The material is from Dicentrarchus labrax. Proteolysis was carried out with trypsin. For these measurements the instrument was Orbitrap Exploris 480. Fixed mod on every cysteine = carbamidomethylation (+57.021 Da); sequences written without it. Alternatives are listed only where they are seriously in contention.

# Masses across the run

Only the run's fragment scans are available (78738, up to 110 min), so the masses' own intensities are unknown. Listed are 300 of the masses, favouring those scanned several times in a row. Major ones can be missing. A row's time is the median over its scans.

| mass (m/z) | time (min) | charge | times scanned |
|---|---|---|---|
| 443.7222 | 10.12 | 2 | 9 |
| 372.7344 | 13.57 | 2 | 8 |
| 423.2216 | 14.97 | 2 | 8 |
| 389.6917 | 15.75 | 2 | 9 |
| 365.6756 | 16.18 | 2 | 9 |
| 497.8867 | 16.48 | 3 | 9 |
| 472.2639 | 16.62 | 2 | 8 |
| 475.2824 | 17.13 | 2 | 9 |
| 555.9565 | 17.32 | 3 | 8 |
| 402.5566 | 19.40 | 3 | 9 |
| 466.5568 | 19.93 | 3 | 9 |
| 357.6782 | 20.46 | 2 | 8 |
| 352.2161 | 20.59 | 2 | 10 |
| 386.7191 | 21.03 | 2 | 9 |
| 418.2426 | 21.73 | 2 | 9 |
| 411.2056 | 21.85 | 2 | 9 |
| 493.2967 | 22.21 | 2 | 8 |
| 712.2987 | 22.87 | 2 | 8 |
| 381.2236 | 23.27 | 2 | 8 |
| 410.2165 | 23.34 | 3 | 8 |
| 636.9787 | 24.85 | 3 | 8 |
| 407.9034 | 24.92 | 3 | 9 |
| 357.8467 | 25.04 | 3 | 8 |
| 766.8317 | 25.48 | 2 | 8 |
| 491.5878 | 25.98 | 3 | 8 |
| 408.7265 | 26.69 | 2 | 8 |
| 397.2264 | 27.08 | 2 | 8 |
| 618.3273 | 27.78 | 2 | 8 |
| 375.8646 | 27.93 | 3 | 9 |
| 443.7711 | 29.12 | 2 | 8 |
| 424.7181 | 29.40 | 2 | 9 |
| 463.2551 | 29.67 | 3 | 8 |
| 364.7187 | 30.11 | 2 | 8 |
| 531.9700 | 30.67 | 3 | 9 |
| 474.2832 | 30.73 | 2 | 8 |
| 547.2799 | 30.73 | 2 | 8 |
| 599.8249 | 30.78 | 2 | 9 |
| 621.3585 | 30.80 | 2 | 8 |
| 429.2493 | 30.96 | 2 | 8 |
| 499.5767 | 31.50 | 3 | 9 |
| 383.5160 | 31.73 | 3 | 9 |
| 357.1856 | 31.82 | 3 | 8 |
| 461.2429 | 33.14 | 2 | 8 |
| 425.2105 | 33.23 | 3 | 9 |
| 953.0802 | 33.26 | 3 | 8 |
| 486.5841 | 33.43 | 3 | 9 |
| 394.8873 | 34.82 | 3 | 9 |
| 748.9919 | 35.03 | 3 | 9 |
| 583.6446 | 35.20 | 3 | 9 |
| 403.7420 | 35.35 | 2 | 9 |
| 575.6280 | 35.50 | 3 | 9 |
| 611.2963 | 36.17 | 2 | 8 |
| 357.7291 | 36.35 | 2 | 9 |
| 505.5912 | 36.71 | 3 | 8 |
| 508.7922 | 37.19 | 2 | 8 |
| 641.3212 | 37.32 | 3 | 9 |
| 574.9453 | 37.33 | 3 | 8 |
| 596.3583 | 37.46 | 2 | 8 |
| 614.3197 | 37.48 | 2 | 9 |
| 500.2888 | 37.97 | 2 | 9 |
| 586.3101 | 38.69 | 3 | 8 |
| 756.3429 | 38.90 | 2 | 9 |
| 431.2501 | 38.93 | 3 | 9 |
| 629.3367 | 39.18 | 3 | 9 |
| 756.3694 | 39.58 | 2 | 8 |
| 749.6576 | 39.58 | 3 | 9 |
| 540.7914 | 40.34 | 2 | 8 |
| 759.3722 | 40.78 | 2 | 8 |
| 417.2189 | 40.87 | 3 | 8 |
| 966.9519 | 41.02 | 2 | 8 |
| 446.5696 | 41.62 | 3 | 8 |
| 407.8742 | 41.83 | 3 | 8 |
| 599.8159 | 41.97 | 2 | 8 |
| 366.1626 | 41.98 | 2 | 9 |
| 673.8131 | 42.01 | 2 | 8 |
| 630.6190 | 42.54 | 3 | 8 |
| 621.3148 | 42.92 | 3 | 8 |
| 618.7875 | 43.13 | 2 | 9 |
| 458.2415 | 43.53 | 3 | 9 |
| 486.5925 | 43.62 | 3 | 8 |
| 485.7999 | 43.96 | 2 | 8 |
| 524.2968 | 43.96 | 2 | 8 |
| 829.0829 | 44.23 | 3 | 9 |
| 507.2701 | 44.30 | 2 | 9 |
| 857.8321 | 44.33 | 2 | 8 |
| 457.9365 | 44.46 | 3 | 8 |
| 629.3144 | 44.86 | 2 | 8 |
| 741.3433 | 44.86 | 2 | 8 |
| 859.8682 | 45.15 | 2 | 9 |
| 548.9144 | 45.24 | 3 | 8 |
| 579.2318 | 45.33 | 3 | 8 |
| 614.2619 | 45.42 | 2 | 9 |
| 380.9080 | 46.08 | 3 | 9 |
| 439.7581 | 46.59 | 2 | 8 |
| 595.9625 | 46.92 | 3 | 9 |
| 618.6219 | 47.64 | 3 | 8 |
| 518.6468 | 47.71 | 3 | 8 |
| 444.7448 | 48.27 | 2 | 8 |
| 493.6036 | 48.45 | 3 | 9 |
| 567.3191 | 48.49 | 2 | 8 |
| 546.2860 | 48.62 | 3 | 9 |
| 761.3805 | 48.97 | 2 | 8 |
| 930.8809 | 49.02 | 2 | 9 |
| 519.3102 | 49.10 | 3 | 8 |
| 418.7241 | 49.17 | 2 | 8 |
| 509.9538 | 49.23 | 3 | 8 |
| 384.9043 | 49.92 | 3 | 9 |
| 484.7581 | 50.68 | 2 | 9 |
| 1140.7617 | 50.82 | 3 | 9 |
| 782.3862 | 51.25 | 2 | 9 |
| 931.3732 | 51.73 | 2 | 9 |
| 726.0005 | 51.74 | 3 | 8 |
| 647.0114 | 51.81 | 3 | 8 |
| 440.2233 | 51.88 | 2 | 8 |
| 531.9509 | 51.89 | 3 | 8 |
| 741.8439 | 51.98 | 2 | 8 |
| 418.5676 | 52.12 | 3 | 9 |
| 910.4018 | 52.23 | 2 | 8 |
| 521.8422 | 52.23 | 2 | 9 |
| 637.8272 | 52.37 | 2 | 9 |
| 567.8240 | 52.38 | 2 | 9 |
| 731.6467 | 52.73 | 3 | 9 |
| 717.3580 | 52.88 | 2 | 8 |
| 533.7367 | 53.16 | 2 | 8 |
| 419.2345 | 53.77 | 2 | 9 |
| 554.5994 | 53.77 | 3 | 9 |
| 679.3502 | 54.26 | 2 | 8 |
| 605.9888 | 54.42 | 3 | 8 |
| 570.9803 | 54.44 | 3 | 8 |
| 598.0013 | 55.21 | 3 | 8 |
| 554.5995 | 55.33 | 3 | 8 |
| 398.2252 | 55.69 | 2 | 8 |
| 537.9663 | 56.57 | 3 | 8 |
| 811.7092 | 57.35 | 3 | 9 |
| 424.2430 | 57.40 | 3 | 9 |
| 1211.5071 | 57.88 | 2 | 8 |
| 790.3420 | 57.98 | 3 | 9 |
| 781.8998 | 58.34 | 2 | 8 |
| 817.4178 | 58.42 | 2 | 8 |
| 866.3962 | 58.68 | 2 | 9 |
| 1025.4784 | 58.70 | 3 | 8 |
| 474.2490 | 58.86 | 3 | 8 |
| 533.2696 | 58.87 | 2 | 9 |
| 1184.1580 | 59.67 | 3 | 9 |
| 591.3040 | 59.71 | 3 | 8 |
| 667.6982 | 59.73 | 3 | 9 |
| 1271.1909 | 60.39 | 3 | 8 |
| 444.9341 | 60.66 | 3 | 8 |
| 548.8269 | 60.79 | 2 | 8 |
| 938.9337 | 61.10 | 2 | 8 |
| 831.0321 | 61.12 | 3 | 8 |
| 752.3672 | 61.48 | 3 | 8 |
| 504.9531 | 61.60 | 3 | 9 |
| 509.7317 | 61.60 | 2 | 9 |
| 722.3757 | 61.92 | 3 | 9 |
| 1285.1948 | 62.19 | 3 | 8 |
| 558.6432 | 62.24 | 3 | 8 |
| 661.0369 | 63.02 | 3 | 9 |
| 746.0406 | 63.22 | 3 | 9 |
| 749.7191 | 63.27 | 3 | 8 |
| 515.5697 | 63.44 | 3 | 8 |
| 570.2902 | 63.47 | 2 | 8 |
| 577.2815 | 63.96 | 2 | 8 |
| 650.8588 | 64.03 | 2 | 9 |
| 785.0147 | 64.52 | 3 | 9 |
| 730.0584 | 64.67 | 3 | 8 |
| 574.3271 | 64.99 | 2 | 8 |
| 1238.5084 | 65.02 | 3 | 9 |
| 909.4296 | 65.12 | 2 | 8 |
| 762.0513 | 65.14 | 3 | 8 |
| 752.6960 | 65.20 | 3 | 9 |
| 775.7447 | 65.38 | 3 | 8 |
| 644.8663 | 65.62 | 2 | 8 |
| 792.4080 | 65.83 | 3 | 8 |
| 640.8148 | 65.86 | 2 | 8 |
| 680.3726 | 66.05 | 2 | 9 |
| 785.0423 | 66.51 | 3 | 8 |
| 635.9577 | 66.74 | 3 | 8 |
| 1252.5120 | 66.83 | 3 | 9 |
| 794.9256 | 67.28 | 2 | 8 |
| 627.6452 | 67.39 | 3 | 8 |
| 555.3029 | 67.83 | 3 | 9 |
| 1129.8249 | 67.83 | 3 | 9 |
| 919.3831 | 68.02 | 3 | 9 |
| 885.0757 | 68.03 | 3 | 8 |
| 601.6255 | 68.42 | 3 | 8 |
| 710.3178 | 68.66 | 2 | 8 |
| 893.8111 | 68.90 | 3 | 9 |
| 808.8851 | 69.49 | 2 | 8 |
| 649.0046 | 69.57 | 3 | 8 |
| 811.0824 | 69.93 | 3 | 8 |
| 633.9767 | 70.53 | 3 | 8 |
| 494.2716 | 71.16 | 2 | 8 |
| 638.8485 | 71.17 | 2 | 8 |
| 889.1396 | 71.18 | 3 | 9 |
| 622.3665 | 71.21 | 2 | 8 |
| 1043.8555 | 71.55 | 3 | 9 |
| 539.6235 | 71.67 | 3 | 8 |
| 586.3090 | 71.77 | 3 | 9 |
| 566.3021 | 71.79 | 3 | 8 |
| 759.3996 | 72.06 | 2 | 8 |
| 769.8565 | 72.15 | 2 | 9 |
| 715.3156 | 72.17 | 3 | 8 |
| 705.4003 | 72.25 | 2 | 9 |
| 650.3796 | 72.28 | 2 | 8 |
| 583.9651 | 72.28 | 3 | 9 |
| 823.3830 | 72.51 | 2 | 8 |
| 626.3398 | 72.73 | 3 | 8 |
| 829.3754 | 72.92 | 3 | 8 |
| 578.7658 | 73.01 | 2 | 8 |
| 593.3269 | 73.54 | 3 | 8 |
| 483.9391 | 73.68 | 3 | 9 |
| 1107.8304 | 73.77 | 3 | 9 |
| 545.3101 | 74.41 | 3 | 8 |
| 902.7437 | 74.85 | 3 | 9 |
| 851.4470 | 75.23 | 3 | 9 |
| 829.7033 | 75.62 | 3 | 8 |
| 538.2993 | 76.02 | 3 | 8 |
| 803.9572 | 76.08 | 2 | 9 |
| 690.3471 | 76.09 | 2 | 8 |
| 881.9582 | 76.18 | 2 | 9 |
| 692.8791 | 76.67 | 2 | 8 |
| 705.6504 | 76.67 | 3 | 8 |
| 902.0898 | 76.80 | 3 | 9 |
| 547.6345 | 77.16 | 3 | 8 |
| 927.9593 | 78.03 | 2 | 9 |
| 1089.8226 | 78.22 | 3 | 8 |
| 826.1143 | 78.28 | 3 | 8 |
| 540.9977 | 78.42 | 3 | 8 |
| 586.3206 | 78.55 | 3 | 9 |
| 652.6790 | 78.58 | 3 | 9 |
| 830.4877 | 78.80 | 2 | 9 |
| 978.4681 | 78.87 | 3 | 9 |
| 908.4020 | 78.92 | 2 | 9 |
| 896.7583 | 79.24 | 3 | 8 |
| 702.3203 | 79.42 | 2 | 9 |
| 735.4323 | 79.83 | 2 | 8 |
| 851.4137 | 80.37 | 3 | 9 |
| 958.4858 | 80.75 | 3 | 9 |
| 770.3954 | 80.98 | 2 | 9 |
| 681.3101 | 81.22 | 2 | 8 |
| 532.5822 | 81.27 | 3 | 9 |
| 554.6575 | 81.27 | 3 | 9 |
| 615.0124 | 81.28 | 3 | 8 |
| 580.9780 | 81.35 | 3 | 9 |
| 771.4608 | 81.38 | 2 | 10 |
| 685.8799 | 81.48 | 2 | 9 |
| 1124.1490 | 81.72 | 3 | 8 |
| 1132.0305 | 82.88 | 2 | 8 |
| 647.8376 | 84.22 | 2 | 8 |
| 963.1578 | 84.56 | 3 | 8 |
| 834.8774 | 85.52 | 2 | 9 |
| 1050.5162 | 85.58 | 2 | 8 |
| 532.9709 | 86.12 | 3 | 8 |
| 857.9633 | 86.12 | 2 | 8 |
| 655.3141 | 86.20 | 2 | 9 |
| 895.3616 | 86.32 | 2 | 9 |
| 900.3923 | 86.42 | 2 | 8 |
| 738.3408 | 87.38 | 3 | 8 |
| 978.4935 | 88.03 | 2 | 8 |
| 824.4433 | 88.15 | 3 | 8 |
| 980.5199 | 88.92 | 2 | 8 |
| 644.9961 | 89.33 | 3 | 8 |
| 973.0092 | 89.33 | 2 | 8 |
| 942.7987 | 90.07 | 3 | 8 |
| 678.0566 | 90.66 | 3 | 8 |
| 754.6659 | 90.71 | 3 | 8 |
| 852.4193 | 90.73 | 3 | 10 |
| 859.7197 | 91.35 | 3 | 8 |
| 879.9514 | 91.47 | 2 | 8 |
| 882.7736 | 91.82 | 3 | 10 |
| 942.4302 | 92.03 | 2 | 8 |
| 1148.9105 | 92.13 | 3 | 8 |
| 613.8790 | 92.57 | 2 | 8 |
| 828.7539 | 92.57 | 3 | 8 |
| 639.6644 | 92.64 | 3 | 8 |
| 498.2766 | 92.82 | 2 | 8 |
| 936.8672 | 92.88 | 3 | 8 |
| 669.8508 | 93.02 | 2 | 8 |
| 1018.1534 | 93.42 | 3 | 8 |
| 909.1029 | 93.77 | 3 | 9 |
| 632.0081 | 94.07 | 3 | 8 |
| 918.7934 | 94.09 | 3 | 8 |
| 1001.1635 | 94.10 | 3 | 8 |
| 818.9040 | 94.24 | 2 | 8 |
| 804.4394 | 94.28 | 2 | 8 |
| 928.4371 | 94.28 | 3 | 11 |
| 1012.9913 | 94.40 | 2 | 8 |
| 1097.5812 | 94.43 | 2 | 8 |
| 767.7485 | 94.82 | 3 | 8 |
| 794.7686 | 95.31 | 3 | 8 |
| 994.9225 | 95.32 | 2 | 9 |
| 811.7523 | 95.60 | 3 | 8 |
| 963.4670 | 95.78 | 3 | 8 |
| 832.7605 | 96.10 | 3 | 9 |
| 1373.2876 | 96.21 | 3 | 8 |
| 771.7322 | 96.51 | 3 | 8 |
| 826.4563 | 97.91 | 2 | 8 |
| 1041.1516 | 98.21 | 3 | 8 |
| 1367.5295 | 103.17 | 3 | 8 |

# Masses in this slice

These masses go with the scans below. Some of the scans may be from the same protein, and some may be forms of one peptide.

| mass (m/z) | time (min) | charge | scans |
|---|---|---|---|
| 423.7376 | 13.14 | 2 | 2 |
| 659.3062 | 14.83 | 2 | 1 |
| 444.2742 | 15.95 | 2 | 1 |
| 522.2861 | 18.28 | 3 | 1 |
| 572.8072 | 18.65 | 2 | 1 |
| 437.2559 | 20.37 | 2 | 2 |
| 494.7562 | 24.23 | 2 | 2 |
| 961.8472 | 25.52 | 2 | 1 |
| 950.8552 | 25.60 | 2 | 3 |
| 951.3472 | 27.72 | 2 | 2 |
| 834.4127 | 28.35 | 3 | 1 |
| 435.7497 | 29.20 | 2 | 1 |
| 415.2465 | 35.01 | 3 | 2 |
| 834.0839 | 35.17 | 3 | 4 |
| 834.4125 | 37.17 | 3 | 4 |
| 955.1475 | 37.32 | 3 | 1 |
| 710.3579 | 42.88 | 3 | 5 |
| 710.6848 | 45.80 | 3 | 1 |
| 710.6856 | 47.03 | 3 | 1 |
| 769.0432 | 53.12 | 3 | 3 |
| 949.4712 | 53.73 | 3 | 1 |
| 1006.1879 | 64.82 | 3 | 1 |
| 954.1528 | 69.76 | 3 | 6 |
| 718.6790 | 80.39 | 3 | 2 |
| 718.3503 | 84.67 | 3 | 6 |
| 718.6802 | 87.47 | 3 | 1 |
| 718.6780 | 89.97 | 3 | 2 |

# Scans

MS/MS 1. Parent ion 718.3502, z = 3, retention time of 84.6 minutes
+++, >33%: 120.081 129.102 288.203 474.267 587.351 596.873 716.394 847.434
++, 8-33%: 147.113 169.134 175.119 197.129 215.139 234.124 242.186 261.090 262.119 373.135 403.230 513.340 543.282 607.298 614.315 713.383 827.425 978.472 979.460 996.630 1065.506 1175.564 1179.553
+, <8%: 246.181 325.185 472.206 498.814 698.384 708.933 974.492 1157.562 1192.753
Peptide: LKDADAVNFNSMMEIADLR 0.99
Protein: B30.2/SPRY domain-containing protein (si:ch211-14a17.10, A0A8P4GA14)
Annotated peaks: 120.081 imm(F) | 175.119 y1 | 234.124 int(NF-CO) | 242.186 b2 | 261.090 int(ME) | 262.119 int(NF) | 288.203 y2 | 373.135 int(DADA) | 403.230 y3 | 474.267 y4 | 543.282 b5 | 587.351 y5 | 614.315 b6 | 698.384 y6-H2O | 713.383 b7 | 716.394 y6 | 827.425 b8 | 847.434 y7 | 974.492 b9 | 978.472 y8 | 1065.506 y9 | 1157.562 b11-H2O | 1175.564 b11 | 1179.553 y10

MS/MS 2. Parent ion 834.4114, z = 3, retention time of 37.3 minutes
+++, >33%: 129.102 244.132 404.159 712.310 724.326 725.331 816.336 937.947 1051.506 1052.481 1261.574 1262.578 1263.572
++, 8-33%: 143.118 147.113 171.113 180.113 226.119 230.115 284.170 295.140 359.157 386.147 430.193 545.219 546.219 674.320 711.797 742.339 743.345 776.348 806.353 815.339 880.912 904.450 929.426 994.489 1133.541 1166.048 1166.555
Peptide: VATQNINELEQQTQTQQREN[Deamidated]K 0.40 or VATQNINELEQQTQTQ[Deamidated]QRENK 0.25 or VATQNINELEQQTQTQQ[Deamidated]RENK 0.25 or something else 0.10
The site of the modification is ambiguous.
Protein: B30.2/SPRY domain-containing protein (si:ch211-14a17.10, A0A8P4GA14)
Annotated peaks for the leading candidate: 129.102 y1-H2O | 143.118 a2 | 147.113 y1 | 171.113 b2 | 880.912 y14++ | 904.450 y7 | 929.426 y15-NH3++ | 937.947 y15++ | 994.489 y16++ | 1051.506 y17++ | 1133.541 y9 | 1166.048 y19++ | 1166.555 y19++ 13C

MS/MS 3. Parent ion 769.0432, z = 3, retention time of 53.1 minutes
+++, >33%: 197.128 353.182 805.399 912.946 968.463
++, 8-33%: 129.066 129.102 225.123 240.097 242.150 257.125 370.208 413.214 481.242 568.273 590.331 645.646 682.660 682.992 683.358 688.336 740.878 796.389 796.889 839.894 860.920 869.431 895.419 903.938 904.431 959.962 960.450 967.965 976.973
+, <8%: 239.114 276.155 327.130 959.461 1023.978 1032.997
Peptide: [Gln->pyro-Glu]-QLQQSQEDADRLQQQLHEK 0.99
Protein: B30.2/SPRY domain-containing protein (si:ch211-14a17.10, A0A8P4GA14)
Annotated peaks: 129.102 y1-H2O | 197.128 a2 | 225.123 b2 | 242.150 int(LQ) | 257.125 int(QQ) | 276.155 y2 | 353.182 b3 | 370.208 int(LQQ) | 413.214 y3 | 481.242 b4 | 568.273 b5 | 590.331 y9++ | 683.358 y11++ | 740.878 y12++ | 796.389 y13-H2O++ | 796.889 y13-NH3++ | 805.399 y13++ | 860.920 y14-NH3++ | 869.431 y14++ | 903.938 y15-H2O++ | 904.431 y15-NH3++ | 912.946 y15++ | 967.965 y16-H2O++ | 968.463 y16-NH3++ | 976.973 y16++

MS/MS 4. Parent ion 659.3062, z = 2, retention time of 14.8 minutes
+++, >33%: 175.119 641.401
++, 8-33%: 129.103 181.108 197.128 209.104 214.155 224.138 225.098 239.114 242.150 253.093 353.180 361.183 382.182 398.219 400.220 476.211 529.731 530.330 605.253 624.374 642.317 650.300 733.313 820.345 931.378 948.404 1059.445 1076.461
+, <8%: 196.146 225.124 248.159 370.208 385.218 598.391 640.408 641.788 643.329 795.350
Peptide: QLQQSQEDADR 0.99
Protein: B30.2/SPRY domain-containing protein (si:ch211-14a17.10, A0A8P4GA14)
Annotated peaks: 175.119 y1 | 214.155 a2 | 224.138 b2-H2O | 225.124 b2-NH3 | 242.150 b2 | 353.180 b3-NH3 | 361.183 y3 | 370.208 b3 | 476.211 y4 | 529.731 y9-H2O++ | 605.253 y5 | 650.300 precursor-H2O++ | 733.313 y6 | 820.345 y7 | 931.378 y8-NH3 | 948.404 y8 | 1059.445 y9-NH3 | 1076.461 y9

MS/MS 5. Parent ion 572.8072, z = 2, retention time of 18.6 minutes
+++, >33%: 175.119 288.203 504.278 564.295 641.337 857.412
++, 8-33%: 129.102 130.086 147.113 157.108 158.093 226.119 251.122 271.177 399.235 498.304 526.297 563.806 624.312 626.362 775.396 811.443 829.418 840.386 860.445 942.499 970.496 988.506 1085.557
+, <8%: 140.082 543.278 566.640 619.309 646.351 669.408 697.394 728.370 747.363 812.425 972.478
Peptide: RQLQDSELR 0.99
Protein: B30.2/SPRY domain-containing protein (si:ch211-14a17.10, A0A8P4GA14)
Annotated peaks: 157.108 y1-H2O | 158.093 y1-NH3 | 175.119 y1 | 271.177 y2-NH3 | 288.203 y2 | 399.235 y3-H2O | 504.278 y4 | 563.806 precursor-H2O++ | 564.295 precursor-NH3++ | 619.309 y5 | 624.312 b5-NH3 | 641.337 b5 | 728.370 b6 | 747.363 y6 | 829.418 a7 | 840.386 b7-NH3 | 857.412 b7 | 860.445 y7 | 942.499 a8 | 970.496 b8 | 988.506 y8
Likely co-fragmented peptide: RELVQANKENLNSAK, 3+, precursor 571.98. Ions: 147.113 y1 | 498.304 b4 | 626.362 b5 | 646.351 y6 | 697.394 b6 | 775.396 y7 | 811.443 b7

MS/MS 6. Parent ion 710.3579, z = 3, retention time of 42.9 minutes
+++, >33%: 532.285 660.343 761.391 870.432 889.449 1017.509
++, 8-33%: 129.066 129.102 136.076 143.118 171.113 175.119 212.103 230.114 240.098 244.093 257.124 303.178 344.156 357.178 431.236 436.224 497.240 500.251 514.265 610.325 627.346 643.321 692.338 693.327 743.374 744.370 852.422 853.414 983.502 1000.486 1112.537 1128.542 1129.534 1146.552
Peptide: VATQNINELEQQTQTQQR 0.99
Protein: B30.2/SPRY domain-containing protein (si:ch211-14a17.10, A0A8P4GA14)
Annotated peaks: 143.118 a2 | 171.113 b2 | 175.119 y1 | 212.103 int(TQ-H2O) | 230.114 int(TQ) | 244.093 int(NE) | 257.124 int(QQ) | 303.178 y2 | 344.156 int(TQN) | 357.178 int(INE) | 431.236 y3 | 436.224 y7-H2O++ | 497.240 b5-NH3 | 500.251 y8-H2O++ | 514.265 b5 | 532.285 y4 | 610.325 b6-NH3 | 627.346 b6 | 643.321 y5-NH3 | 660.343 y5 | 743.374 y6-H2O | 744.370 y6-NH3 | 761.391 y6 | 852.422 b8-H2O | 870.432 b8 | 889.449 y7 | 1000.486 y8-NH3 | 1017.509 y8 | 1128.542 y9-H2O | 1129.534 y9-NH3 | 1146.552 y9

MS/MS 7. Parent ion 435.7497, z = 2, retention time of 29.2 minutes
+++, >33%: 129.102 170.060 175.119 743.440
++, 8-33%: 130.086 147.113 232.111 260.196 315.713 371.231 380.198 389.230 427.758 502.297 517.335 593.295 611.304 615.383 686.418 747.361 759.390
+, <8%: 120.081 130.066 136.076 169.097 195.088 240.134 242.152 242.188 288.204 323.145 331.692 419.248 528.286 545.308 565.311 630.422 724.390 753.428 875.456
Peptide: Q[Ammonia-loss]EIKELK 0.75 or something else 0.25
Protein: B30.2/SPRY domain-containing protein (si:ch211-14a17.10, A0A8P4GA14), if the peptide is right
Annotated peaks: 129.102 y1-H2O | 130.086 y1-NH3 | 147.113 y1 | 242.188 y2-H2O | 260.196 y2 | 315.713 y5++ | 371.231 y3-H2O | 517.335 y4 | 593.295 b5-H2O | 611.304 b5 | 630.422 y5 | 724.390 b6

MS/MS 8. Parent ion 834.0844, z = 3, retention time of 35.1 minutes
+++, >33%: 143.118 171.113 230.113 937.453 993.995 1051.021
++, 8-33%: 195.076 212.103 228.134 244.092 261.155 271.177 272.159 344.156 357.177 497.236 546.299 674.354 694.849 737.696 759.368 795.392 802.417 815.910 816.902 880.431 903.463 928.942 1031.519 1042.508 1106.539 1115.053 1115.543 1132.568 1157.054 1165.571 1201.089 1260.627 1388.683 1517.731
Against scan 6, this peptide measures about 371.18 Da heavier. Recurring here: scan 6's b2. Shifted by that mass: that scan's y1 to 546.299 (y4 here), y2 to 674.354 (y5 here), y3 to 802.417 (y6 here), y4 to 903.463 (y7 here), y5 to 1031.519 (y8 here).
Peptide: VATQNINELEQQTQTQQRENK 0.99
Protein: B30.2/SPRY domain-containing protein (si:ch211-14a17.10, A0A8P4GA14)
Annotated peaks: 143.118 a2 | 171.113 b2 | 212.103 int(TQ-H2O) | 228.134 int(NI) | 230.113 int(TQ) | 244.092 int(NE) | 261.155 y2 | 272.159 b3 | 344.156 int(TQN) | 357.177 int(INE) | 497.236 b5-NH3 | 546.299 y4 | 674.354 y5 | 694.849 y11++ | 759.368 y12++ | 802.417 y6 | 815.910 y13++ | 880.431 y14++ | 903.463 y7 | 928.942 y15-NH3++ | 937.453 y15++ | 993.995 y16++ | 1031.519 y8 | 1042.508 y17-NH3++ | 1051.021 y17++ | 1106.539 y18-NH3++ | 1115.053 y18++ | 1115.543 y9-NH3 | 1132.568 y9 | 1157.054 y19-NH3++ | 1165.571 y19++ | 1201.089 y20++ | 1260.627 y10 | 1388.683 y11 | 1517.731 y12

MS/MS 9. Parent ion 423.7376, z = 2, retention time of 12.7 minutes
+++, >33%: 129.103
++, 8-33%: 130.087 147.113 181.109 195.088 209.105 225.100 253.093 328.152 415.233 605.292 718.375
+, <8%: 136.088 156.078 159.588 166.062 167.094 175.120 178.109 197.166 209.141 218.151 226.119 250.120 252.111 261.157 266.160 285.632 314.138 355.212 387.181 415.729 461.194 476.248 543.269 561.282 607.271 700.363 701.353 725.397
Peptide: KLENTNK 0.99
Protein: B30.2/SPRY domain-containing protein (si:ch211-14a17.10, A0A8P4GA14)
Annotated peaks: 129.103 y1-H2O | 130.087 y1-NH3 | 147.113 y1 | 261.157 y2 | 476.248 y4 | 605.292 y5 | 700.363 b6 | 701.353 y6-NH3 | 718.375 y6

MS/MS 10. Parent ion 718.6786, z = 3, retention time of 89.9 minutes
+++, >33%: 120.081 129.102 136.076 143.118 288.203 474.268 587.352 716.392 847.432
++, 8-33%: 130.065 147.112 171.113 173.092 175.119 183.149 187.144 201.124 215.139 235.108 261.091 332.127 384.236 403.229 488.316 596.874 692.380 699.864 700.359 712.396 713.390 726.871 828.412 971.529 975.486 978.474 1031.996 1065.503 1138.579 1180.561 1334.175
Compared with scan 1, the neutral mass is about 0.99 Da heavier. Shared peaks include scan 1's y2, y3, y4, y5, y6, y7, y8 and y9. Moved by the same mass: that scan's b8 to 828.412, b9 to 975.486.
Peptide: LKDADAVN[Deamidated]FNSMMEIADLR 0.95
Protein: B30.2/SPRY domain-containing protein (si:ch211-14a17.10, A0A8P4GA14)
Annotated peaks: 120.081 imm(F) | 143.118 int(AV-CO) | 171.113 int(AV) | 175.119 y1 | 261.091 int(ME) | 288.203 y2 | 403.229 y3 | 474.268 y4 | 587.352 y5 | 713.390 b7 | 716.392 y6 | 828.412 b8 | 847.432 y7 | 975.486 b9 | 978.474 y8 | 1065.503 y9

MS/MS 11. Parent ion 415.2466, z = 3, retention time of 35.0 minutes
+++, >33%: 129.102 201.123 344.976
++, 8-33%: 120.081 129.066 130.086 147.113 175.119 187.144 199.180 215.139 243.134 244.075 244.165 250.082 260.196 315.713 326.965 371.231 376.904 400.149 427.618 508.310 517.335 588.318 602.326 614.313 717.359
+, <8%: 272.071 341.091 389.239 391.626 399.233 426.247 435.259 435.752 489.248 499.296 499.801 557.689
Peptide: DLKQEIKELK 0.99
Protein: B30.2/SPRY domain-containing protein (si:ch211-14a17.10, A0A8P4GA14)
Annotated peaks: 129.102 y1-H2O | 130.086 y1-NH3 | 147.113 y1 | 201.123 a2 | 260.196 y2 | 315.713 y5++ | 371.231 y3-H2O | 376.904 y9+++ | 389.239 y3 | 435.259 y7-H2O++ | 435.752 y7-NH3++ | 499.801 y8-NH3++ | 508.310 y8++ | 517.335 y4 | 614.313 b5

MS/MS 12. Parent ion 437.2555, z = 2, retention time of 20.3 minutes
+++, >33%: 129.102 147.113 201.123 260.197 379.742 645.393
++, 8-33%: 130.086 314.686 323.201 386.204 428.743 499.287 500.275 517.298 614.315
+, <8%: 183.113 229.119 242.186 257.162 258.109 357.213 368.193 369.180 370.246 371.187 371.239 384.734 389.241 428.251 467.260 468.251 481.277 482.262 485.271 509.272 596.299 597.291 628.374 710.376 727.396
Compared with scan 11, the neutral mass is about 370.22 Da lighter. Recurring here: scan 11's b5, y1, y2 and y3. Shifted by that mass, divided by the ion's charge: scan 11's y8++ to 323.201 (y5++ here).
Peptide: DLKQEIK 0.99
Protein: B30.2/SPRY domain-containing protein (si:ch211-14a17.10, A0A8P4GA14)
Annotated peaks: 129.102 y1-H2O | 130.086 y1-NH3 | 147.113 y1 | 201.123 a2 | 229.119 b2 | 242.186 y2-H2O | 257.162 int(KQ) | 258.109 int(QE) | 260.197 y2 | 314.686 y5-NH3++ | 323.201 y5++ | 357.213 b3 | 368.193 int(KQE-H2O) | 370.246 int(LKQ) | 379.742 y6++ | 386.204 int(KQE) | 389.241 y3 | 428.251 precursor-H2O++ | 428.743 precursor-NH3++ | 467.260 b4-H2O | 485.271 b4 | 499.287 y4-H2O | 500.275 y4-NH3 | 517.298 y4 | 596.299 b5-H2O | 597.291 b5-NH3 | 614.315 b5 | 645.393 y5 | 710.376 b6-NH3 | 727.396 b6

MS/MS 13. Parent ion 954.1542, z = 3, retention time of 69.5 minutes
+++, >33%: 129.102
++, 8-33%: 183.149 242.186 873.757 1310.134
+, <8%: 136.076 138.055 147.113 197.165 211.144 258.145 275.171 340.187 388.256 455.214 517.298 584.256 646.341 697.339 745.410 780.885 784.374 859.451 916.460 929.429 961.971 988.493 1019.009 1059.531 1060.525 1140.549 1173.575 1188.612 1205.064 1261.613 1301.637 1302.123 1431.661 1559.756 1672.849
Peptide: IKPLEDEISYLKEENAENVEELQK 0.99
Protein: B30.2/SPRY domain-containing protein (si:ch211-14a17.10, A0A8P4GA14)
Annotated peaks: 129.102 y1-H2O | 136.076 imm(Y) | 147.113 y1 | 183.149 int(PL-CO) | 211.144 int(PL) | 242.186 b2 | 258.145 y2-NH3 | 275.171 y2 | 340.187 b6-NH3++ | 388.256 y3 | 455.214 int(PLED) | 517.298 y4 | 584.256 int(PLEDE) | 646.341 y5 | 697.339 int(PLEDEI) | 745.410 y6 | 859.451 y7 | 873.757 y22+++ | 916.460 y23+++ | 961.971 y16++ | 988.493 y8 | 1059.531 y9 | 1060.525 y9 13C | 1140.549 y19++ | 1173.575 y10 | 1188.612 b10 | 1205.064 y20++ | 1261.613 y21++ | 1310.134 y22++ | 1431.661 y12 | 1559.756 y13 | 1672.849 y14

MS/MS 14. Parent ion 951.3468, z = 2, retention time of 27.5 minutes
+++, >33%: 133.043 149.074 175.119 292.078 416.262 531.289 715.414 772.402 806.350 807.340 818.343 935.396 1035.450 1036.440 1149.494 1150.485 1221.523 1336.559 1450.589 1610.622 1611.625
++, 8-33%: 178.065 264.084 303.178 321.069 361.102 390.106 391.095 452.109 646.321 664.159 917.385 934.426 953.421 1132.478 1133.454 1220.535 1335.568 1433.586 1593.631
Peptide: MCCNDANTQ[Deamidated]CDDLQR 0.90 or MCCNDAN[Deamidated]TQCDDLQR 0.05
The site of the modification is ambiguous.
Protein: B30.2/SPRY domain-containing protein (si:ch211-14a17.10, A0A8P4GA14)
Annotated peaks for the leading candidate: 133.043 imm(C(cam)) | 175.119 y1 | 264.084 a2 | 292.078 b2 | 303.178 y2 | 321.069 int(CC) | 390.106 int(CND) | 391.095 int(CDD) | 416.262 y3 | 452.109 b3 | 531.289 y4 | 646.321 y5 | 664.159 b5-NH3 | 806.350 y6 | 917.385 y7-H2O | 935.396 y7 | 1036.440 y8 | 1132.478 y9-H2O | 1133.454 y9-NH3 | 1150.485 y9 | 1221.523 y10 | 1336.559 y11 | 1433.586 y12-NH3 | 1450.589 y12 | 1610.622 y13 | 1611.625 y13 13C

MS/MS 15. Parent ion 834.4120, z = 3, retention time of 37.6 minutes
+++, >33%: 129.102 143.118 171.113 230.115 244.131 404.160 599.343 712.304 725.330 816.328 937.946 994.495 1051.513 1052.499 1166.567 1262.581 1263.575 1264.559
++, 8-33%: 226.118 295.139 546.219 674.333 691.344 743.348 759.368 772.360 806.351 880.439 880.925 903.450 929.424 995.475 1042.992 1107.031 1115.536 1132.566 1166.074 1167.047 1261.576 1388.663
Against scan 8, the neutral mass is about 0.98 Da heavier. The peaks in common include scan 8's b2, y7, y9, y11, y12++ and y14++. Moved by the same mass, divided by the ion's charge: that scan's y15++ to 937.946, y16++ to 994.495, y17++ to 1051.513, y18++ to 1115.536, y19++ to 1166.074.
Peptide: VATQNIN[Deamidated]ELEQQTQTQQRENK 0.75 or VATQNINELEQQ[Deamidated]TQTQQRENK 0.10 or VATQNINELEQ[Deamidated]QTQTQQRENK 0.05
The site of the modification is ambiguous.
Protein: B30.2/SPRY domain-containing protein (si:ch211-14a17.10, A0A8P4GA14)
Annotated peaks for the leading candidate: 129.102 y1-H2O | 143.118 a2 | 171.113 b2 | 230.115 int(TQ) | 244.131 y2-NH3 | 759.368 y12++ | 880.439 y14++ | 903.450 y7 | 929.424 y15-NH3++ | 937.946 y15++ | 994.495 y16++ | 1042.992 y17-NH3++ | 1051.513 y17++ | 1107.031 y18-NH3++ | 1115.536 y18++ | 1132.566 y9 | 1166.074 y19++ | 1166.567 y19++ 13C | 1388.663 y11

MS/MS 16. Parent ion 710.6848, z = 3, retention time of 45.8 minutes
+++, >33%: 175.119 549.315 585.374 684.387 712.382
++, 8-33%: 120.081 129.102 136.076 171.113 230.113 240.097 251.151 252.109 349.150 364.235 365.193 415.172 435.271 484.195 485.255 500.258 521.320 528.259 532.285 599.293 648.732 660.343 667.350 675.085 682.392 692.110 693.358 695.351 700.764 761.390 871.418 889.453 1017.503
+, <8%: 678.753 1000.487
Peptide: VATQN[Deamidated]INELEQQTQTQQR 0.35 or VATQNIN[Deamidated]ELEQQTQTQQR 0.30 or VATQ[Deamidated]NINELEQQTQTQQR 0.25 or something else 0.10
The site of the modification is ambiguous.
Protein: B30.2/SPRY domain-containing protein (si:ch211-14a17.10, A0A8P4GA14)
Annotated peaks for the leading candidate: 171.113 b2 | 175.119 y1 | 500.258 y8-H2O++ | 532.285 y4 | 660.343 y5 | 761.390 y6 | 871.418 b8 | 889.453 y7 | 1000.487 y8-NH3 | 1017.503 y8

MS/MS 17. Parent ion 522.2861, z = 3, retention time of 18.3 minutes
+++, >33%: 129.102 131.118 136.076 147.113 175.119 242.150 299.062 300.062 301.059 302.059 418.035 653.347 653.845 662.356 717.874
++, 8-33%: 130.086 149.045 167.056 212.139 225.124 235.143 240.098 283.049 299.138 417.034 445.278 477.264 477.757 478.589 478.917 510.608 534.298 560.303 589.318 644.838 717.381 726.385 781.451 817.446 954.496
Peptide: LQQQLHEKDANLK 0.99
Protein: B30.2/SPRY domain-containing protein (si:ch211-14a17.10, A0A8P4GA14)
Annotated peaks: 129.102 y1-H2O | 130.086 y1-NH3 | 147.113 y1 | 225.124 b2-NH3 | 242.150 b2 | 445.278 y4 | 477.757 y8++ | 534.298 y9++ | 560.303 y5 | 589.318 y10-H2O++ | 653.347 y11-H2O++ | 653.845 y11-NH3++ | 662.356 y11++ | 717.381 y12-H2O++ | 717.874 y12-NH3++ | 726.385 y12++ | 817.446 y7 | 954.496 y8

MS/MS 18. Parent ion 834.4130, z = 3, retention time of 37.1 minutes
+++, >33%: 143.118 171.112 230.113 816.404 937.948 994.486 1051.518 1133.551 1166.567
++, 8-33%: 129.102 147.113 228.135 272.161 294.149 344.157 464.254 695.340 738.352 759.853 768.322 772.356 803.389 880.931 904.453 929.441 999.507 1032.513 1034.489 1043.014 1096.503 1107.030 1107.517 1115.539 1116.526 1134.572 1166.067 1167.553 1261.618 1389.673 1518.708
Relative to scan 8, this peptide measures about 0.99 Da heavier. Recurring here: that scan's b2 and b3. Moved by the same mass: scan 8's y6 to 803.389, y7 to 904.453, y8 to 1032.513, y9 to 1133.551, y10 to 1261.618.
Peptide: VATQNINELEQQTQTQQREN[Deamidated]K 0.55 or VATQNINELEQQTQTQQ[Deamidated]RENK 0.20 or VATQNINELEQQTQTQ[Deamidated]QRENK 0.20
The site of the modification is ambiguous.
Protein: B30.2/SPRY domain-containing protein (si:ch211-14a17.10, A0A8P4GA14)
Annotated peaks for the leading candidate: 129.102 y1-H2O | 143.118 a2 | 147.113 y1 | 171.112 b2 | 228.135 int(NI) | 230.113 int(TQ) | 272.161 b3 | 344.157 int(TQN) | 695.340 y11++ | 759.853 y12++ | 803.389 y6 | 816.404 y13++ | 880.931 y14++ | 904.453 y7 | 929.441 y15-NH3++ | 937.948 y15++ | 994.486 y16++ | 1032.513 y8 | 1043.014 y17-NH3++ | 1051.518 y17++ | 1107.030 y18-NH3++ | 1115.539 y18++ | 1116.526 y9-NH3 | 1133.551 y9 | 1166.067 y19++ | 1166.567 y19++ 13C | 1261.618 y10 | 1389.673 y11 | 1518.708 y12

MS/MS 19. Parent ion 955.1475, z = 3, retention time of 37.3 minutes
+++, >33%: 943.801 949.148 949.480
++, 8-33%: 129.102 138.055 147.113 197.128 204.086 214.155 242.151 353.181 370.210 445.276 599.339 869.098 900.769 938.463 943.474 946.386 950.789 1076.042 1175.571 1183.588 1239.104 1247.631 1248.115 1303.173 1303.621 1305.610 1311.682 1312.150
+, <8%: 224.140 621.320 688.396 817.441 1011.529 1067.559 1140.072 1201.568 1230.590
Compared with scan 17, the neutral mass is about 1298.58 Da heavier. The peaks in common include scan 17's y1, y4 and y7. Moved by the same mass, divided by the ion's charge: scan 17's y9++ to 1183.588 (y20++ here).
Peptide: QLQQSQEDADRLQQQLHEKDANLK 0.90
Protein: B30.2/SPRY domain-containing protein (si:ch211-14a17.10, A0A8P4GA14)
Annotated peaks: 129.102 y1-H2O | 147.113 y1 | 214.155 a2 | 224.140 b2-H2O | 242.151 b2 | 353.181 b3-NH3 | 370.210 b3 | 445.276 y4 | 688.396 y6 | 817.441 y7 | 949.148 precursor-H2O+++ | 949.480 precursor-NH3+++ | 1011.529 y17++ | 1076.042 y18++ | 1140.072 y19++ | 1183.588 y20++ | 1201.568 b20-NH3++ | 1239.104 y21-NH3++ | 1247.631 y21++

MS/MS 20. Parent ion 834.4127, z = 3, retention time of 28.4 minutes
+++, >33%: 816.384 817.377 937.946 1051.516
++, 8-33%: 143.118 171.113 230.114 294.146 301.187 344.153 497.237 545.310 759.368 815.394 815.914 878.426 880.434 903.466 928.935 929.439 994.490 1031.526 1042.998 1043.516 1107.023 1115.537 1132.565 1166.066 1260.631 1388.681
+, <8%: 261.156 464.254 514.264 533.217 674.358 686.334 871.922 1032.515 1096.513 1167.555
Compared with scan 8, this peptide measures about 0.98 Da heavier. The peaks in common include that scan's y7, y8, y9, y10, y11, y12++, y13++ and y14++. Shifted by that mass, divided by the ion's charge: scan 8's y15++ to 937.946, y16++ to 994.490, y17++ to 1051.516, y18++ to 1115.537, y19++ to 1166.066.
Peptide: VATQNIN[Deamidated]ELEQQTQTQQRENK 0.99
Protein: B30.2/SPRY domain-containing protein (si:ch211-14a17.10, A0A8P4GA14)
Annotated peaks: 143.118 a2 | 171.113 b2 | 230.114 int(TQ) | 261.156 y2 | 497.237 b5-NH3 | 514.264 b5 | 674.358 y5 | 686.334 y11-NH3++ | 759.368 y12++ | 815.914 y13++ | 871.922 y14-NH3++ | 880.434 y14++ | 903.466 y7 | 928.935 y15-H2O++ | 929.439 y15-NH3++ | 937.946 y15++ | 994.490 y16++ | 1031.526 y8 | 1042.998 y17-NH3++ | 1051.516 y17++ | 1096.513 b10-NH3 | 1107.023 y18-NH3++ | 1115.537 y18++ | 1132.565 y9 | 1166.066 y19++ | 1260.631 y10 | 1388.681 y11

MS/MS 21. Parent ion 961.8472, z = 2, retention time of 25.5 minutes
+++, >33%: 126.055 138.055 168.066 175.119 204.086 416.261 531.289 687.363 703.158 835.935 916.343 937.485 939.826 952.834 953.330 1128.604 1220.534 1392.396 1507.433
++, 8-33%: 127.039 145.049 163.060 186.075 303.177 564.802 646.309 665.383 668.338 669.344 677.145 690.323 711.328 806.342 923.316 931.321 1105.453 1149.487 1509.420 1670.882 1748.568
Compared with scan 14, the neutral mass is about 21.00 Da heavier. The peaks in common include that scan's y1, y2, y3, y4, y5 and y6.
Peptide: MCCNDANTQCDDLQR, carrying a sodium ion in place of a proton (+21.982 Da) at an undetermined site 0.90
Protein: B30.2/SPRY domain-containing protein (si:ch211-14a17.10, A0A8P4GA14)
Annotated peaks: 175.119 y1 | 303.177 y2 | 416.261 y3 | 531.289 y4 | 646.309 y5 | 703.158 b5 | 806.342 y6 | 952.834 precursor-H2O++ | 953.330 precursor-NH3++ | 1149.487 y9 | 1220.534 y10 | 1392.396 b11 | 1507.433 b12 | 1748.568 b14

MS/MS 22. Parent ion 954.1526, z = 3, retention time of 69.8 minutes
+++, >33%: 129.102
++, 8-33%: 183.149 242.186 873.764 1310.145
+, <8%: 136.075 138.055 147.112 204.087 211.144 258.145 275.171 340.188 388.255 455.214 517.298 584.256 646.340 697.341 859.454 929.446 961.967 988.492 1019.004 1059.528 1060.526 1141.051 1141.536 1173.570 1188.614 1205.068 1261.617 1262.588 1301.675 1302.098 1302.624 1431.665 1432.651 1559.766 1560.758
The same precursor as scan 13 and at about the same time. Shared peaks include scan 13's y10, y12, y13, y16++, y20++, y21++, y22++ and y22+++.
Peptide: IKPLEDEISYLKEENAENVEELQK 0.99
Protein: B30.2/SPRY domain-containing protein (si:ch211-14a17.10, A0A8P4GA14)
Annotated peaks: 129.102 y1-H2O | 136.075 imm(Y) | 147.112 y1 | 183.149 int(PL-CO) | 211.144 int(PL) | 242.186 b2 | 258.145 y2-NH3 | 275.171 y2 | 340.188 b6-NH3++ | 388.255 y3 | 455.214 int(PLED) | 517.298 y4 | 584.256 int(PLEDE) | 646.340 y5 | 697.341 int(PLEDEI) | 859.454 y7 | 873.764 y22+++ | 961.967 y16++ | 988.492 y8 | 1059.528 y9 | 1060.526 y9 13C | 1173.570 y10 | 1188.614 b10 | 1205.068 y20++ | 1261.617 y21++ | 1302.624 y11 | 1310.145 y22++ | 1431.665 y12 | 1559.766 y13 | 1560.758 y13 13C

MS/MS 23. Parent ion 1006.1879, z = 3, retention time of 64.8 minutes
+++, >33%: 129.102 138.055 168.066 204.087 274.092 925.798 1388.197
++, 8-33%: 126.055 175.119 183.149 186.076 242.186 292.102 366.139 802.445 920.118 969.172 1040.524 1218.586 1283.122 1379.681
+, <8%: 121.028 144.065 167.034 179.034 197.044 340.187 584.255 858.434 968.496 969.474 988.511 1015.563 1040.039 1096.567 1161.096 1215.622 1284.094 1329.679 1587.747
Relative to scan 13, the neutral mass is about 156.10 Da heavier. Shared peaks include that scan's b2. Moved by the same mass: that scan's y5 to 802.445 (y6 here), y7 to 1015.563 (y8 here), y9 to 1215.622 (y10 here), y10 to 1329.679 (y11 here), y12 to 1587.747 (y13 here).
Peptide: IKPLEDEISYLKEENAENVEELQKR 0.99
Protein: B30.2/SPRY domain-containing protein (si:ch211-14a17.10, A0A8P4GA14)
Annotated peaks: 175.119 y1 | 242.186 b2 | 340.187 b6-NH3++ | 584.255 int(PLEDE) | 802.445 y6 | 858.434 y14++ | 925.798 y23+++ | 968.496 y24+++ | 1015.563 y8 | 1040.039 y17++ | 1096.567 y18++ | 1161.096 y19++ | 1215.622 y10 | 1218.586 y20++ | 1283.122 y21++ | 1329.679 y11 | 1379.681 y23-NH3++ | 1388.197 y23++ | 1587.747 y13

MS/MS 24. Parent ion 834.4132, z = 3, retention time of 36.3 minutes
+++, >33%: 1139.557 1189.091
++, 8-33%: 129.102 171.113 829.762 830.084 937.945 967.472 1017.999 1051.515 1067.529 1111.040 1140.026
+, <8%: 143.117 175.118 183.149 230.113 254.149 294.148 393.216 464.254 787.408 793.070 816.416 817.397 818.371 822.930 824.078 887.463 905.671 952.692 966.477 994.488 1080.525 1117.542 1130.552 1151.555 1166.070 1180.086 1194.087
Peptide: VATQNINELEQQTQTQQREN[Deamidated]K 0.15 or VATQNINELEQQTQTQ[Deamidated]QRENK 0.15 or VATQNINELEQQTQTQQ[Deamidated]RENK 0.15 or VATQNINELEQ[Deamidated]QTQTQQRENK 0.10 or something else 0.45
The site of the modification is ambiguous.
Protein: B30.2/SPRY domain-containing protein (si:ch211-14a17.10, A0A8P4GA14), if the peptide is right
Annotated peaks for the leading candidate: 129.102 y1-H2O | 143.117 a2 | 171.113 b2 | 254.149 b3-H2O | 816.416 y13++ | 937.945 y15++ | 966.477 b9-NH3 | 994.488 y16++ | 1051.515 y17++ | 1166.070 y19++

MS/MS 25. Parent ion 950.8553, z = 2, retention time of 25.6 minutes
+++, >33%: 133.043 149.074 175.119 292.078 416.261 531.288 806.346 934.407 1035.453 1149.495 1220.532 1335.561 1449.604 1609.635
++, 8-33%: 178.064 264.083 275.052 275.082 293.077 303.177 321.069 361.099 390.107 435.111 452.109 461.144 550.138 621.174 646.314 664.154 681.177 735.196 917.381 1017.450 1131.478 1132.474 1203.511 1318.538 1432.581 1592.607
Compared with scan 14, this peptide measures about 0.98 Da lighter. The peaks in common include scan 14's b2, b3, y1, y2, y3, y4, y5 and y6. Shifted by that mass: scan 14's y7 to 934.407, y8 to 1035.453, y9 to 1149.495, y10 to 1220.532, y11 to 1335.561.
Peptide: MCCNDANTQCDDLQR 0.99
Protein: B30.2/SPRY domain-containing protein (si:ch211-14a17.10, A0A8P4GA14)
Annotated peaks: 133.043 imm(C(cam)) | 175.119 y1 | 264.083 a2 | 275.082 int(CN) | 292.078 b2 | 303.177 y2 | 321.069 int(CC) | 390.107 int(CND) | 416.261 y3 | 435.111 int(CCN) | 452.109 b3 | 461.144 int(CNDA) | 531.288 y4 | 550.138 int(CCND) | 646.314 y5 | 664.154 b5-NH3 | 681.177 b5 | 735.196 b6-NH3 | 806.346 y6 | 917.381 y7-NH3 | 934.407 y7 | 1017.450 y8-H2O | 1035.453 y8 | 1131.478 y9-H2O | 1132.474 y9-NH3 | 1149.495 y9 | 1203.511 y10-NH3 | 1220.532 y10 | 1318.538 y11-NH3 | 1335.561 y11 | 1432.581 y12-NH3 | 1449.604 y12 | 1592.607 y13-NH3 | 1609.635 y13

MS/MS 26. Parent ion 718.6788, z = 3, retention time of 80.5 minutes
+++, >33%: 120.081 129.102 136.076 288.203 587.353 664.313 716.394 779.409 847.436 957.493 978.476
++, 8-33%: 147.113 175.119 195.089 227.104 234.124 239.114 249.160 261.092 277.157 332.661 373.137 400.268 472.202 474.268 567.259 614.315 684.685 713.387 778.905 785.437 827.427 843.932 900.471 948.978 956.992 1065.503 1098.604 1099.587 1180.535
Same precursor as scan 10, but 9 min earlier. A modification may sit on another residue here, which would move the fragments between the two sites. Recurring here: that scan's y1, y2, y4, y5, y6, y7, y8 and y9.
Peptide: LKDADAVNFN[Deamidated]SMMEIADLR 0.99
Protein: B30.2/SPRY domain-containing protein (si:ch211-14a17.10, A0A8P4GA14)
Annotated peaks: 120.081 imm(F) | 175.119 y1 | 261.092 int(ME) | 288.203 y2 | 373.137 int(DADA) | 474.268 y4 | 587.353 y5 | 614.315 b6 | 713.387 b7 | 716.394 y6 | 827.427 b8 | 847.436 y7 | 978.476 y8 | 1065.503 y9 | 1180.535 y10

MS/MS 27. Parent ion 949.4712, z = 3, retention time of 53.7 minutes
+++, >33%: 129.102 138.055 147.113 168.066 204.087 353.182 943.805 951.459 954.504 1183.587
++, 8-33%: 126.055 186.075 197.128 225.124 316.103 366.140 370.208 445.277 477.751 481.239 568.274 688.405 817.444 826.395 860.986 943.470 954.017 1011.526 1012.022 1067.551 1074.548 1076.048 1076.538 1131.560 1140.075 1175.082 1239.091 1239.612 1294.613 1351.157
Compared with scan 19, this peptide measures about 17.03 Da lighter. Shared peaks include that scan's y1, y4, y6, y7, y17++, y18++, y19++ and y20++. Moved by the same mass: scan 19's b2 to 225.124, b3 to 353.182.
Peptide: [Gln->pyro-Glu]-QLQQSQEDADRLQQQLHEKDANLK 0.99
Protein: B30.2/SPRY domain-containing protein (si:ch211-14a17.10, A0A8P4GA14)
Annotated peaks: 129.102 y1-H2O | 147.113 y1 | 197.128 a2 | 225.124 b2 | 353.182 b3 | 370.208 int(LQQ) | 445.277 y4 | 477.751 y8++ | 481.239 b4 | 568.274 b5 | 688.405 y6 | 817.444 y7 | 826.395 b14++ | 860.986 y14++ | 943.470 precursor-H2O+++ | 943.805 precursor-NH3+++ | 954.017 y16++ | 954.504 y8 | 1011.526 y17++ | 1012.022 y17++ 13C | 1076.048 y18++ | 1131.560 y19-NH3++ | 1140.075 y19++ | 1175.082 y20-NH3++ | 1183.587 y20++ | 1239.091 y21-NH3++

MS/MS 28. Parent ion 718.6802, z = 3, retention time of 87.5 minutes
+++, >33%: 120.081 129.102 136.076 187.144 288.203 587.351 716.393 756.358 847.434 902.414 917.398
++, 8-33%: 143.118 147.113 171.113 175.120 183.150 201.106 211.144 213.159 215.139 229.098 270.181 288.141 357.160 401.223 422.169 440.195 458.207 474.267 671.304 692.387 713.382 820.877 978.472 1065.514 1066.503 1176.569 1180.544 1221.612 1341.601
The same precursor as scan 26, but 7 min later. The peaks in common include that scan's y2, y4, y5, y6, y7, y8, y9 and y10.
Peptide: LKDADAVNFN[Deamidated]SMMEIADLR 0.85 or LKDADAVN[Deamidated]FNSMMEIADLR 0.10
The site of the modification is ambiguous.
Protein: B30.2/SPRY domain-containing protein (si:ch211-14a17.10, A0A8P4GA14)
Annotated peaks for the leading candidate: 120.081 imm(F) | 175.120 y1 | 288.203 y2 | 474.267 y4 | 587.351 y5 | 713.382 b7 | 716.393 y6 | 847.434 y7 | 978.472 y8 | 1065.514 y9 | 1180.544 y10

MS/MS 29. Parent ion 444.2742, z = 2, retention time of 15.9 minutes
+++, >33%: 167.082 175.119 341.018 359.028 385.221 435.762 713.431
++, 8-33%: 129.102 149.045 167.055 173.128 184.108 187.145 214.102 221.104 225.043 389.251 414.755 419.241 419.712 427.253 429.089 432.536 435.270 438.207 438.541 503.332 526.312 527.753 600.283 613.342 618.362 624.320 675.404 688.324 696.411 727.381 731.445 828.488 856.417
Peptide: RLDLSKR 0.98
Protein: B30.2/SPRY domain-containing protein (si:ch211-14a17.10, A0A8P4GA14)
Annotated peaks: 175.119 y1 | 385.221 b3 | 435.270 precursor-H2O++ | 435.762 precursor-NH3++ | 503.332 y4 | 618.362 y5 | 696.411 b6-NH3 | 713.431 b6 | 731.445 y6

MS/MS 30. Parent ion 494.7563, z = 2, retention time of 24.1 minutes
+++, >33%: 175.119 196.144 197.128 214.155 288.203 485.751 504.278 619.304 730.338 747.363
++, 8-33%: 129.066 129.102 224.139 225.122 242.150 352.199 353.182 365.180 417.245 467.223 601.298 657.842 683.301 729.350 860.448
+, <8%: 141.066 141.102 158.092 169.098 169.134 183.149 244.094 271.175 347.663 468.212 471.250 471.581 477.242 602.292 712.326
Against scan 5, the neutral mass is about 156.10 Da lighter. Recurring here: that scan's y1, y2, y4, y5, y6 and y7.
Peptide: QLQDSELR 0.99
Protein: B30.2/SPRY domain-containing protein (si:ch211-14a17.10, A0A8P4GA14)
Annotated peaks: 158.092 y1-NH3 | 175.119 y1 | 214.155 a2 | 224.139 b2-H2O | 225.122 b2-NH3 | 242.150 b2 | 244.094 int(QD) | 271.175 y2-NH3 | 288.203 y2 | 352.199 b3-H2O | 353.182 b3-NH3 | 365.180 y6-H2O++ | 417.245 y3 | 467.223 b4-H2O | 468.212 b4-NH3 | 485.751 precursor-H2O++ | 504.278 y4 | 601.298 y5-H2O | 619.304 y5 | 683.301 b6-H2O | 729.350 y6-H2O | 730.338 y6-NH3 | 747.363 y6 | 860.448 y7

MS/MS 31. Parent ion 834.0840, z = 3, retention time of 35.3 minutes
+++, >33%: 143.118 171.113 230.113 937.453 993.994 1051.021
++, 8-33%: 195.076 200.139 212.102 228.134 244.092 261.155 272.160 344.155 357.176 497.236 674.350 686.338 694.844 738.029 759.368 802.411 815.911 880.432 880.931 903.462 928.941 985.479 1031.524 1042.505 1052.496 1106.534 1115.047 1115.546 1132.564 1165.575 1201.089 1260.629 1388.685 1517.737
The same precursor as scan 8 and at about the same time. Shared peaks include scan 8's y13++, y14++, y15++, y16++, y17++, y18++, y19++ and y20++.
Peptide: VATQNINELEQQTQTQQRENK 0.99
Protein: B30.2/SPRY domain-containing protein (si:ch211-14a17.10, A0A8P4GA14)
Annotated peaks: 143.118 a2 | 171.113 b2 | 200.139 int(NI-CO) | 212.102 int(TQ-H2O) | 228.134 int(NI) | 230.113 int(TQ) | 244.092 int(NE) | 261.155 y2 | 272.160 b3 | 344.155 int(TQN) | 357.176 int(INE) | 497.236 b5-NH3 | 674.350 y5 | 686.338 y11-NH3++ | 694.844 y11++ | 759.368 y12++ | 802.411 y6 | 815.911 y13++ | 880.432 y14++ | 880.931 y14++ 13C | 903.462 y7 | 928.941 y15-NH3++ | 937.453 y15++ | 985.479 y16-NH3++ | 993.994 y16++ | 1031.524 y8 | 1042.505 y17-NH3++ | 1051.021 y17++ | 1106.534 y18-NH3++ | 1115.047 y18++ | 1115.546 y9-NH3 | 1132.564 y9 | 1165.575 y19++ | 1201.089 y20++ | 1260.629 y10 | 1388.685 y11 | 1517.737 y12

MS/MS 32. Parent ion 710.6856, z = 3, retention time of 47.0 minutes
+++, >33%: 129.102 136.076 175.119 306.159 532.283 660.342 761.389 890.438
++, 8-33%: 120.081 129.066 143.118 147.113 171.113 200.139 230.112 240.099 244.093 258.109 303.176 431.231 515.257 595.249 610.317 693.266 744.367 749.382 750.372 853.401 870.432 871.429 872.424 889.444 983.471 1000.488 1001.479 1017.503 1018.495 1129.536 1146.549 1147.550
Peptide: VATQNINELEQ[Deamidated]QTQTQQR 0.25 or VATQNINELEQQ[Deamidated]TQTQQR 0.25 or VATQNIN[Deamidated]ELEQQTQTQQR 0.20 or VATQN[Deamidated]INELEQQTQTQQR 0.15 or something else 0.15
The site of the modification is ambiguous.
Protein: B30.2/SPRY domain-containing protein (si:ch211-14a17.10, A0A8P4GA14)
Annotated peaks for the leading candidate: 143.118 a2 | 171.113 b2 | 175.119 y1 | 230.112 int(TQ) | 244.093 int(NE) | 258.109 int(Q[Deamidated]Q) | 303.176 y2 | 515.257 y4-NH3 | 532.283 y4 | 610.317 b6-NH3 | 660.342 y5 | 744.367 y6-NH3 | 761.389 y6 | 853.401 b8-NH3 | 870.432 b8 | 871.429 y7-H2O | 872.424 y7-NH3 | 889.444 y7 | 1000.488 y8-H2O | 1018.495 y8

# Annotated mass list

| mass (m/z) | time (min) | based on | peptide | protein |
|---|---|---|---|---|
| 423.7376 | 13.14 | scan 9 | KLENTNK | si:ch211-14a17.10 |
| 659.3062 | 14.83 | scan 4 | QLQQSQEDADR | si:ch211-14a17.10 |
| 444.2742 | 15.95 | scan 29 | RLDLSKR | si:ch211-14a17.10 |
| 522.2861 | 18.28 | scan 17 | LQQQLHEKDANLK | si:ch211-14a17.10 |
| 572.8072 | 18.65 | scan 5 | RQLQDSELR | si:ch211-14a17.10 |
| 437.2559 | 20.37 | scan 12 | DLKQEIK | si:ch211-14a17.10 |
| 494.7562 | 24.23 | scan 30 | QLQDSELR | si:ch211-14a17.10 |
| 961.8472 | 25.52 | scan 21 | MCCNDANTQCDDLQR, carrying a sodium ion in place of a proton (+21.982 Da) at an undetermined site | si:ch211-14a17.10 |
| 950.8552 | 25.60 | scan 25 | MCCNDANTQCDDLQR | si:ch211-14a17.10 |
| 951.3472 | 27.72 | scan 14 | MCCNDANTQ[Deamidated]CDDLQR (site uncertain) | si:ch211-14a17.10 |
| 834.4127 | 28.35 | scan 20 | VATQNIN[Deamidated]ELEQQTQTQQRENK | si:ch211-14a17.10 |
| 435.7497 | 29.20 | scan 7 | Q[Ammonia-loss]EIKELK (uncertain) | si:ch211-14a17.10, if the peptide is right |
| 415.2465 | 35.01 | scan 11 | DLKQEIKELK | si:ch211-14a17.10 |
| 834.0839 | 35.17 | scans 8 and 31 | VATQNINELEQQTQTQQRENK | si:ch211-14a17.10 |
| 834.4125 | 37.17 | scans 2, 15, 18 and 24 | VATQNIN[Deamidated]ELEQQTQTQQRENK (site uncertain) | si:ch211-14a17.10 |
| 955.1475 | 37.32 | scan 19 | QLQQSQEDADRLQQQLHEKDANLK | si:ch211-14a17.10 |
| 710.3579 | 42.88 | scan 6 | VATQNINELEQQTQTQQR | si:ch211-14a17.10 |
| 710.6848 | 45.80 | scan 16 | VATQN[Deamidated]INELEQQTQTQQR (site uncertain) | si:ch211-14a17.10 |
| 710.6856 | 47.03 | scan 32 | VATQNINELEQ[Deamidated]QTQTQQR (site uncertain) | si:ch211-14a17.10 |
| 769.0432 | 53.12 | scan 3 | [Gln->pyro-Glu]-QLQQSQEDADRLQQQLHEK | si:ch211-14a17.10 |
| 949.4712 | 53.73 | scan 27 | [Gln->pyro-Glu]-QLQQSQEDADRLQQQLHEKDANLK | si:ch211-14a17.10 |
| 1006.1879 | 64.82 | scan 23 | IKPLEDEISYLKEENAENVEELQKR | si:ch211-14a17.10 |
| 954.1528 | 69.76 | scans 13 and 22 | IKPLEDEISYLKEENAENVEELQK | si:ch211-14a17.10 |
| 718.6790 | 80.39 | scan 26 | LKDADAVNFN[Deamidated]SMMEIADLR | si:ch211-14a17.10 |
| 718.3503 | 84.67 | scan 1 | LKDADAVNFNSMMEIADLR | si:ch211-14a17.10 |
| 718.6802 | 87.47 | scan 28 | LKDADAVNFN[Deamidated]SMMEIADLR (site uncertain) | si:ch211-14a17.10 |
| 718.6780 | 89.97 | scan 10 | LKDADAVN[Deamidated]FNSMMEIADLR | si:ch211-14a17.10 |

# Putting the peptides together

- Scans 1, 2, 3, 4, 5, 6, 8, 9, 10, 11, 12, 13, 14, 15, 16, 17, 18, 19, 20, 21, 22, 23, 25, 26, 27, 28, 29, 30, 31 and 32: 16 peptides of B30.2/SPRY domain-containing protein (si:ch211-14a17.10, A0A8P4GA14). These scans cover residues 1199-1256 and 1269-1345 of its 1580 residues. Scans 7 and 24 may belong here too.